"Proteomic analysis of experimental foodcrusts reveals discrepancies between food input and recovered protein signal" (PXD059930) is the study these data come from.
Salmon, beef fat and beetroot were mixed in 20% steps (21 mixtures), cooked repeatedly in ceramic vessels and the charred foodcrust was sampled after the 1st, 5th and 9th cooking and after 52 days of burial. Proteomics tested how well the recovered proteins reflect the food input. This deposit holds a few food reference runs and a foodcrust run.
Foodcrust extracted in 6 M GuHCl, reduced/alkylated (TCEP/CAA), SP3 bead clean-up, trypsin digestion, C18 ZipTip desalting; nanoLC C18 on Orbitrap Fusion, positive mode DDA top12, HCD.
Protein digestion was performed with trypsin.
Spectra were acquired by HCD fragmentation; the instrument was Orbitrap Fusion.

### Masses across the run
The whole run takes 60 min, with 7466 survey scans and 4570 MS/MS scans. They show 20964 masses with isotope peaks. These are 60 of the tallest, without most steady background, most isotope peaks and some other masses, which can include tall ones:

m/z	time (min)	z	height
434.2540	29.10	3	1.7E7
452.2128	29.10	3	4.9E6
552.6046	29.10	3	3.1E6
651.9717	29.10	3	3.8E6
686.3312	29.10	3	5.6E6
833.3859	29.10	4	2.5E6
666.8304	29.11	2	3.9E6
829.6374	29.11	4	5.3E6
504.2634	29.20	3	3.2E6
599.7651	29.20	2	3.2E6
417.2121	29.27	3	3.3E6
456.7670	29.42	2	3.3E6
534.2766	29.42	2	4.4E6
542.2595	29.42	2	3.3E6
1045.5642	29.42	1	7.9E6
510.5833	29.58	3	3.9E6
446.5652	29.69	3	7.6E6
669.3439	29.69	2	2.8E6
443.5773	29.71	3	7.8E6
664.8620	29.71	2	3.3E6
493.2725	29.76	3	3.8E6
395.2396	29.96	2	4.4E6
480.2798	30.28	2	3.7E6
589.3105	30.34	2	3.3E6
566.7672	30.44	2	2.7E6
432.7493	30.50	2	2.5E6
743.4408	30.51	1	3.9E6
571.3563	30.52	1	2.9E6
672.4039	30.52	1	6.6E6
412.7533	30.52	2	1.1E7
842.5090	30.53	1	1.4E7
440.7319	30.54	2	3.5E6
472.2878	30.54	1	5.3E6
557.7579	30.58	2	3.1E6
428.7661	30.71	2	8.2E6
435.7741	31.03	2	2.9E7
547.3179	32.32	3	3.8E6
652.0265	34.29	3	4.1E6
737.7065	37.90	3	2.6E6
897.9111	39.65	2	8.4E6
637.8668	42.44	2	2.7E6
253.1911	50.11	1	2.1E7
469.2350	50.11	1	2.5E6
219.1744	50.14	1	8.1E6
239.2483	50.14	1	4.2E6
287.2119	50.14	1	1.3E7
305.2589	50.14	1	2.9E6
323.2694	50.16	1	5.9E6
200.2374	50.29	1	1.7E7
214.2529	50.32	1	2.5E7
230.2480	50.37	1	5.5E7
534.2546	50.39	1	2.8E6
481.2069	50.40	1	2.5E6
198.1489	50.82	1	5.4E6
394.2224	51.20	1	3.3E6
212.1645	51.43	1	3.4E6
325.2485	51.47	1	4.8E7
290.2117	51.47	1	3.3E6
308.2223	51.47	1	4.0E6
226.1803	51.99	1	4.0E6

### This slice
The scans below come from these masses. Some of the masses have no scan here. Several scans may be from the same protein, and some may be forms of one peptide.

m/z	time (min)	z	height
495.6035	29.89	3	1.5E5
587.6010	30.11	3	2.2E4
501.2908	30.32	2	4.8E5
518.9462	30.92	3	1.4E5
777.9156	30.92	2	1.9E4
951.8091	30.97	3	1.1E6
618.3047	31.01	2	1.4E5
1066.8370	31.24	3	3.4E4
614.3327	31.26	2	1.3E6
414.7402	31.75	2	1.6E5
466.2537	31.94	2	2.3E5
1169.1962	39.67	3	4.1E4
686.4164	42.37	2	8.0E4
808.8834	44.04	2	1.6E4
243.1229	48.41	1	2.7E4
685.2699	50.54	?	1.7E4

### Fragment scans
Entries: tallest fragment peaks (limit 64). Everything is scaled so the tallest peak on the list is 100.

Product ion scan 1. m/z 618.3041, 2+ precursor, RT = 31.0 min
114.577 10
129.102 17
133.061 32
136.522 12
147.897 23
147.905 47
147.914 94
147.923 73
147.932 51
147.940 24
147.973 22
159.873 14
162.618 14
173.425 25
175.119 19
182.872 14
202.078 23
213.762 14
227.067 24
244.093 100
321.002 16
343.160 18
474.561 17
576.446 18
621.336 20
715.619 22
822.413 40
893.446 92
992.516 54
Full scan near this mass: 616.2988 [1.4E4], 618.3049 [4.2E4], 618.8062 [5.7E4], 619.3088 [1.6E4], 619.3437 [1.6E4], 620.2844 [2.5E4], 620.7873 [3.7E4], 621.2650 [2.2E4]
Assigned peaks: y1 +R 175.119 | y5 621.336 | y7 +NS 822.413 | y8 +A 893.446 | y9 +V 992.516 | b2 +DQ 244.093 | b3 +V 343.160 | b2-17 227.067
Top hit: DQVANSAFVER (confidence 0.90)
Source protein: Heat shock protein HSP 90-alpha (HSP90AA1, Q76LV2, Bos taurus)

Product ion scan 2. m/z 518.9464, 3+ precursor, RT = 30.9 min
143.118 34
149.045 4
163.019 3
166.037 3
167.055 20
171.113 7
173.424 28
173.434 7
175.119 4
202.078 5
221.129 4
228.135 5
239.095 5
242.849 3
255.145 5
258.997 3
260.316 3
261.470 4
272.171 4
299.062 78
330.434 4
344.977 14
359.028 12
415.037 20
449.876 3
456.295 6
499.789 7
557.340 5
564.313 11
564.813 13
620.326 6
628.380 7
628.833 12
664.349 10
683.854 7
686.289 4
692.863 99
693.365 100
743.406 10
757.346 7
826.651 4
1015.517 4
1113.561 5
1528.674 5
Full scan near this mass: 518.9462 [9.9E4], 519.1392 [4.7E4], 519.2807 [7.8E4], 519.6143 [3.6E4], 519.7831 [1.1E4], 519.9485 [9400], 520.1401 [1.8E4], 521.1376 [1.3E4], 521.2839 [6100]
Assigned peaks: y1 +R 175.119 | y2 +P 272.171 | y4 +AL 456.295 | y5 +T 557.340 | y6 +A 628.380 | y7 +D 743.406 | y9(2+) +RV 499.789 | y10(2+) +E 564.313 | y11(2+) +E 628.833 | y12(2+) +A 664.349 | y13(2+) +G 692.863 | b2 +GL 171.113 | b3 +G 228.135 | y2-17 255.145 | y11-17(2+) 620.326 | y13-18(2+) 683.854 | a2 143.118 | y10(2+) 13C 564.813 | y13(2+) 13C 693.365
Top hit: GLGAEERVDATALPR (confidence 0.99)
Source protein: Perilipin (PLIN1, A4IFB3, Bos taurus)

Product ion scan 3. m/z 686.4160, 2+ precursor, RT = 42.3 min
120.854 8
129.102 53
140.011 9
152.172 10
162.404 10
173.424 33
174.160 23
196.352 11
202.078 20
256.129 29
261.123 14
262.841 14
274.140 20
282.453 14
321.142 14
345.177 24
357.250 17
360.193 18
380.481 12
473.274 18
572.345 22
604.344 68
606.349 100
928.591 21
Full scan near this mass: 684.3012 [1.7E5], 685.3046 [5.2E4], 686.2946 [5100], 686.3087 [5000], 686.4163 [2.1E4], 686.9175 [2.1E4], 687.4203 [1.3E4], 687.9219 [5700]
Assigned peaks: y3 +PLK 357.250 | y8 928.591 | b3 +SSV 274.140 | b4 +A 345.177 | y1-18 129.102 | b3-18 256.129
Top hit: SSVAVPYVIVPLK (confidence 0.90)
Source protein: Complement C3 (C3, Q2UVX4, Bos taurus)

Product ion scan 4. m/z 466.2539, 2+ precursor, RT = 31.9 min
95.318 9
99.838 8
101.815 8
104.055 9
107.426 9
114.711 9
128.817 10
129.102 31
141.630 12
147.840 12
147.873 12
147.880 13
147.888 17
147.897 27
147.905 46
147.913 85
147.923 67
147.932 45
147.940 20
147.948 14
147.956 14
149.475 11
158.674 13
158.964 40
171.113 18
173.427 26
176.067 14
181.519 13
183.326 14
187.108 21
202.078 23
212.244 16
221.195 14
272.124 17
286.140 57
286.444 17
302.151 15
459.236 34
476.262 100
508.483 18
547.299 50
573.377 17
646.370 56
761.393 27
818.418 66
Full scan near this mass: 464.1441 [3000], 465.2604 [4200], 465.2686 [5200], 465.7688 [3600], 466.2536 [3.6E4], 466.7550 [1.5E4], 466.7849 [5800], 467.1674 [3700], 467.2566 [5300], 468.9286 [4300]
Assigned peaks: y4 476.262 | y5 +A 547.299 | y6 +V 646.370 | y7 +D 761.393 | y8 +G 818.418 | b2 +LG 171.113 | b3 +D 286.140 | y4-17 459.236 | GDV internal 272.124 | PGF internal 302.151
Top hit: LGDVAPGFR (confidence 0.99)
Source protein: Perilipin-4 (PLIN4, A0A3Q1LS93, Bos taurus)

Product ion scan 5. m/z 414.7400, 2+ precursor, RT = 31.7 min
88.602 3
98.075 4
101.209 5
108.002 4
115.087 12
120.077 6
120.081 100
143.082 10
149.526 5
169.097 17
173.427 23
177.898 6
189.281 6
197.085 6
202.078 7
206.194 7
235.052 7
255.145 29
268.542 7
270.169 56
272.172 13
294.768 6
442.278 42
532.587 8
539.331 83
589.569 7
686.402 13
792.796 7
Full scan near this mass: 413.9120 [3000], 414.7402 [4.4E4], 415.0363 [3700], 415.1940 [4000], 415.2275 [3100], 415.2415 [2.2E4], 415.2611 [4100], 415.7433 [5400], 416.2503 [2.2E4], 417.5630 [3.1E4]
Assigned peaks: y2 +PR 272.172 | y4 +AV 442.278 | y5 +P 539.331 | y5(2+) 270.169 | y6 +F 686.402 | b2 +AA 143.082 | y2-17 255.145 | a2 115.087 | PA internal 169.097 | Imm-F 120.081
Top hit: AAFPAVPR (confidence 0.75); anything else (confidence 0.25)
Source protein: Perilipin (PLIN1, A4IFB3, Bos taurus), if the peptide is right

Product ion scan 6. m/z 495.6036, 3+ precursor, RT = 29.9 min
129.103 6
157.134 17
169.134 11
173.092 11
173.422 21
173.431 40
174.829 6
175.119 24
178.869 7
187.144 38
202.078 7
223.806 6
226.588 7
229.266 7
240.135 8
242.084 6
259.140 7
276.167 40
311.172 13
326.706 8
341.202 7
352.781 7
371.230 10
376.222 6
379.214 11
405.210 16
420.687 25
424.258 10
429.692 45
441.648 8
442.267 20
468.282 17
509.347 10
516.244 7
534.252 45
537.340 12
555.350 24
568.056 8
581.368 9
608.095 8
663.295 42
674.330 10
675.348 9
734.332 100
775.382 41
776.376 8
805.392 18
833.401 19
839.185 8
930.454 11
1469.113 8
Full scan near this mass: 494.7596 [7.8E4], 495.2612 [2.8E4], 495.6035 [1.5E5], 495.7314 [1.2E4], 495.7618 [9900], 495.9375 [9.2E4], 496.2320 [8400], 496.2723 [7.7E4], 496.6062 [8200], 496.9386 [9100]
Assigned peaks: y1 +R 175.119 | y2 +T 276.167 | y3 +E 405.210 | y4 +E 534.252 | y5 +E 663.295 | y6 +A 734.332 | y7 +V 833.401 | y8 +P 930.454 | b3 +EKL 371.230 | b5 +IA 555.350 | b6(2+) +P 326.706 | y2-17 259.140 | y4-18 516.244 | b2-18 240.135 | b5-18 537.340
Top hit: EKLIAPVAEEETR (confidence 0.90); EKLAIPVAEEETR (confidence 0.10)
The order of two neighbouring residues is in doubt.
Source protein: L-lactate dehydrogenase B chain (LDHB, Q5E9B1, Bos taurus)

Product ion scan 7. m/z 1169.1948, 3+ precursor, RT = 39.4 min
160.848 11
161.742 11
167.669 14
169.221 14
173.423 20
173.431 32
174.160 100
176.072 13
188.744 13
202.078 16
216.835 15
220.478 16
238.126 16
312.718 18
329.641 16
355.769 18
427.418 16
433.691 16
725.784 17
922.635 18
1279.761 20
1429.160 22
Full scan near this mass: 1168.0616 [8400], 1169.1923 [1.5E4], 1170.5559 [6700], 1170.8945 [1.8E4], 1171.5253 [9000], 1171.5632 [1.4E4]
Assigned peaks: -
Top hit: unknown

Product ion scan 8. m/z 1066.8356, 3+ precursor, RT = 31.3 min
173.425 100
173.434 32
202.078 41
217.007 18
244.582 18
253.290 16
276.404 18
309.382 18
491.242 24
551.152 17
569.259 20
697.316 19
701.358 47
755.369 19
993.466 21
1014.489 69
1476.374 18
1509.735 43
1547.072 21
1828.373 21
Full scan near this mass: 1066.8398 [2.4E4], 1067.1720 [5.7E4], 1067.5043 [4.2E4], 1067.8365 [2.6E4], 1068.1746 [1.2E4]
Assigned peaks: y6 701.358 | y9 +PTD 1014.489 | y14 1509.735 | y14(2+) 755.369 | b7 697.316 | b11 993.466 | PAEEAA internal 569.259
Top hit: EAQPAAEPAGAPAEEAAQPQAQAPTDPEQTAR (confidence 0.60); anything else (confidence 0.40)
Source protein: Perilipin-4 (PLIN4, A0A3Q1LS93, Bos taurus), if the peptide is right

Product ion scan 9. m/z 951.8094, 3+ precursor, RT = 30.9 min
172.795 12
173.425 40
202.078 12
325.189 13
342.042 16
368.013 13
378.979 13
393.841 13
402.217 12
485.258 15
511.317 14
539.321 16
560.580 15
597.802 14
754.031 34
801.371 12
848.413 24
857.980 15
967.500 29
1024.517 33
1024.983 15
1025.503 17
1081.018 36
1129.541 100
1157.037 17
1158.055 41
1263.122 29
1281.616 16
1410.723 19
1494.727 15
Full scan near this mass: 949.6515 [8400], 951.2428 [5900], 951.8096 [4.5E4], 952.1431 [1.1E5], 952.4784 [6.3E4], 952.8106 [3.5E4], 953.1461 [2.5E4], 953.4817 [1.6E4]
Assigned peaks: y11 967.500 | y12 +G 1024.517 | y15 +GEA 1281.616 | y25(2+) 1081.018 | y26(2+) +P 1129.541 | y27(2+) +G 1158.055 | y29(2+) +PI 1263.122 | b6 539.321 | GPIG internal 325.189
Top hit: GLTGPIGPP[Oxidation]GPAGAP[Oxidation]GDKGEAGPSGPAGPTGAR (confidence 0.35); anything else (confidence 0.65)
Source protein: Collagen alpha-1(I) chain (COL1A1, P02453, Bos taurus), if the peptide is right

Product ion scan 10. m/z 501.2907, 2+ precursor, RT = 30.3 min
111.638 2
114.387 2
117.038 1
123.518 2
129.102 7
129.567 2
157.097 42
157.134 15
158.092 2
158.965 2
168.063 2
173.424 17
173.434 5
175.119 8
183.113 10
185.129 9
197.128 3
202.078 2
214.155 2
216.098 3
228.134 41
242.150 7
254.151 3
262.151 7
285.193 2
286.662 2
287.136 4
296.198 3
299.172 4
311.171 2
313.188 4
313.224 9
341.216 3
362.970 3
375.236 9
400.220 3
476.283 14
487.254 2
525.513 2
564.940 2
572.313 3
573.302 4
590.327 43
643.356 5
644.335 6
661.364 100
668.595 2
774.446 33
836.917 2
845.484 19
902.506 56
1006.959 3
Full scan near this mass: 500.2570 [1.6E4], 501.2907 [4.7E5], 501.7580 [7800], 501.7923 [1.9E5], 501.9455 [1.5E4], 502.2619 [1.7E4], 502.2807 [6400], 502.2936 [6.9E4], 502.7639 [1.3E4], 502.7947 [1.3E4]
Assigned peaks: y1 +R 175.119 | y2 +S 262.151 | y3 +L 375.236 | y4 +T 476.283 | y5 +N 590.327 | y6 +A 661.364 | y7 +L 774.446 | y8 +A 845.484 | y9 +G 902.506 | b2 +VG 157.097 | b3 +A 228.134 | b4 +L 341.216 | y1-17 158.092 | y5-18 572.313 | y5-17 573.302 | y5-18(2+) 286.662 | y6-18 643.356 | y6-17 644.335 | a2 129.102 | a4 313.224 | AL-28 internal 157.134 | AL internal 185.129 | NT internal 216.098 | GAL internal 242.150 | ANT internal 287.136 | LAN internal 299.172 | GALA internal 313.188 | LANT internal 400.220
Top hit: VGALANTLSR (confidence 0.99)
Source protein: Perilipin (PLIN1, A4IFB3, Bos taurus)

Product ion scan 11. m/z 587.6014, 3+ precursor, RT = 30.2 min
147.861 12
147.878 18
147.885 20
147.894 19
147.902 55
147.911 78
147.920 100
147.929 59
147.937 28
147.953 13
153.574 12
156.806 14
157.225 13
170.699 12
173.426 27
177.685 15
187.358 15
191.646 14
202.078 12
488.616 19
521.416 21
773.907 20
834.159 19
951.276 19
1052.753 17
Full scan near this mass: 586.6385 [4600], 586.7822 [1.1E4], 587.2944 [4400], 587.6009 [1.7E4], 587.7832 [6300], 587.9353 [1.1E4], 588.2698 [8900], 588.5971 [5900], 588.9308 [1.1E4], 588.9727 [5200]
Assigned peaks: -
Top hit: no reliable match

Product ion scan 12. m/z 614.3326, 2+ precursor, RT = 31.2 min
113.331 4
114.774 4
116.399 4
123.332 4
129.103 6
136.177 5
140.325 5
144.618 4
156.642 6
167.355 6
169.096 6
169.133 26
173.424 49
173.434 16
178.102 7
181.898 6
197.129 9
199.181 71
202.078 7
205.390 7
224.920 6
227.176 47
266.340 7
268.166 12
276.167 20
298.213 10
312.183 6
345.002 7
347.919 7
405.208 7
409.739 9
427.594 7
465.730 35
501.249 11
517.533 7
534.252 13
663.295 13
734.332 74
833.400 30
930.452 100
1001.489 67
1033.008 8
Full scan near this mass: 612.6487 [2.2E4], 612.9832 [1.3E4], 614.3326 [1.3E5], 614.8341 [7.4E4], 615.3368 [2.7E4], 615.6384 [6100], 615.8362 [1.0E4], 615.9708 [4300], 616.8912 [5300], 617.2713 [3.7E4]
Against scan 6, this peptide measures about 257.14 Da lighter. Shared peaks include that scan's y2, y3, y4, y5, y6, y7 and y8. Moved by the same mass: that scan's b5 to 298.213 (b3 here).
Assigned peaks: y2 +TR 276.167 | y3 +E 405.208 | y4 +E 534.252 | y5 +E 663.295 | y6 +A 734.332 | y7 +V 833.400 | y8 +P 930.452 | y8(2+) 465.730 | y9 +A 1001.489 | y9(2+) 501.249 | b2 +LI 227.176 | b3 +A 298.213 | a2 199.181 | AP internal 169.096 | PV-28 internal 169.133 | PV internal 197.129 | APV internal 268.166
Top hit: LIAPVAEEETR (confidence 0.99)
Source protein: L-lactate dehydrogenase B chain (LDHB, Q5E9B1, Bos taurus)

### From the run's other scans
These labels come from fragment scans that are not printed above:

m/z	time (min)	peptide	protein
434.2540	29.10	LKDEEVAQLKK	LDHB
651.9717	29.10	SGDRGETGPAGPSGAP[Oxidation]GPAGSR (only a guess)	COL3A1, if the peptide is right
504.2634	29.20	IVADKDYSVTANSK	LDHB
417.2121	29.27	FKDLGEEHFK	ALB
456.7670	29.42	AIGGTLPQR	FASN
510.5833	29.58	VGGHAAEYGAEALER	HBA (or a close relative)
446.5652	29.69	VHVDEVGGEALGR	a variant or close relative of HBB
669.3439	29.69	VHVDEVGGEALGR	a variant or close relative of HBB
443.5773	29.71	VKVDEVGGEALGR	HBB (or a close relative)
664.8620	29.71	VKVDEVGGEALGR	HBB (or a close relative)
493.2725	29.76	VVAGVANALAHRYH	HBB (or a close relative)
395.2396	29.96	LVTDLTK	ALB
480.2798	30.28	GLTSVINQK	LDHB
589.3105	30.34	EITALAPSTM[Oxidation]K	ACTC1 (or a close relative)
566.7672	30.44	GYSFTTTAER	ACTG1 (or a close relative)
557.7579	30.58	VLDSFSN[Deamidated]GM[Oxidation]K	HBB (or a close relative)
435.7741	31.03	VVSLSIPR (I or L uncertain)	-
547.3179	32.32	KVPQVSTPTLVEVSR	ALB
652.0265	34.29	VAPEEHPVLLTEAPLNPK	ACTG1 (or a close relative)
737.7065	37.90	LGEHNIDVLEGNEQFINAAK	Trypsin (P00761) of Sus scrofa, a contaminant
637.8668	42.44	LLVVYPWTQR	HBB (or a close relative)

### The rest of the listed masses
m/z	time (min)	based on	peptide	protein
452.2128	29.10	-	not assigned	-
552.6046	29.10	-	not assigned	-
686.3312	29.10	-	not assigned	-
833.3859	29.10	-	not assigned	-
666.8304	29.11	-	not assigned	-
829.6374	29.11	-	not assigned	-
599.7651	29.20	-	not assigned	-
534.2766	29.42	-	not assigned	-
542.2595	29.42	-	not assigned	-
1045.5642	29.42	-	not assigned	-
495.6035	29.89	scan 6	EKLIAPVAEEETR	LDHB
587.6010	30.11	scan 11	not assigned	-
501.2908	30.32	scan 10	VGALANTLSR	PLIN1
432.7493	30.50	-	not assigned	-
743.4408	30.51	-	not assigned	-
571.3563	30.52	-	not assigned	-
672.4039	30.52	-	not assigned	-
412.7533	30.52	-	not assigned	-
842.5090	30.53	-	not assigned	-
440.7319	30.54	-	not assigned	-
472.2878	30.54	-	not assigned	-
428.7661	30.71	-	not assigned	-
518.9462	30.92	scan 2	GLGAEERVDATALPR	PLIN1
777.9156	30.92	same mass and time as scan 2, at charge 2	GLGAEERVDATALPR	PLIN1
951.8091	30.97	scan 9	GLTGPIGPP[Oxidation]GPAGAP[Oxidation]GDKGEAGPSGPAGPTGAR (only a guess)	COL1A1, if the peptide is right
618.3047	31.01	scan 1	DQVANSAFVER	HSP90AA1
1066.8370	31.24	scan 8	EAQPAAEPAGAPAEEAAQPQAQAPTDPEQTAR (uncertain)	PLIN4, if the peptide is right
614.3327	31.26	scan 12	LIAPVAEEETR	LDHB
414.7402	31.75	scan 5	AAFPAVPR (uncertain)	PLIN1, if the peptide is right
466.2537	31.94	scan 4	LGDVAPGFR	PLIN4
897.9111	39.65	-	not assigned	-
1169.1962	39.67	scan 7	not assigned	-
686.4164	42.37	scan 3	SSVAVPYVIVPLK	C3
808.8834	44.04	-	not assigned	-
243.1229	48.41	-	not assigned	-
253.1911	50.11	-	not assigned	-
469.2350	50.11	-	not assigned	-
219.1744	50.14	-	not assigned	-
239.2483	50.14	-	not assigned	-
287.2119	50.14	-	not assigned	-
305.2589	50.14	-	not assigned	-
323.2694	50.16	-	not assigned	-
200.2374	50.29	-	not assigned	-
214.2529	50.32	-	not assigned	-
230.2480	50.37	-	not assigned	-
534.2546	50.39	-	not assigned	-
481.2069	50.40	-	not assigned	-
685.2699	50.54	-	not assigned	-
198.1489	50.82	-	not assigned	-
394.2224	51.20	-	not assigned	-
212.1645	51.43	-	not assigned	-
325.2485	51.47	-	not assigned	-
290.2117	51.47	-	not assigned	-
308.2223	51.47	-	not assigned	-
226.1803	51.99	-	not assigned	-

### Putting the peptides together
- Scans 2 and 10: 2 peptides of Perilipin (PLIN1, A4IFB3, Bos taurus). These scans cover residues 222-231 and 461-475 of its 516 residues. Scan 5 may belong here too.
- Scans 6 and 12: 2 peptides of L-lactate dehydrogenase B chain (LDHB, Q5E9B1, Bos taurus). These scans cover residues 6-18 of its 334 residues.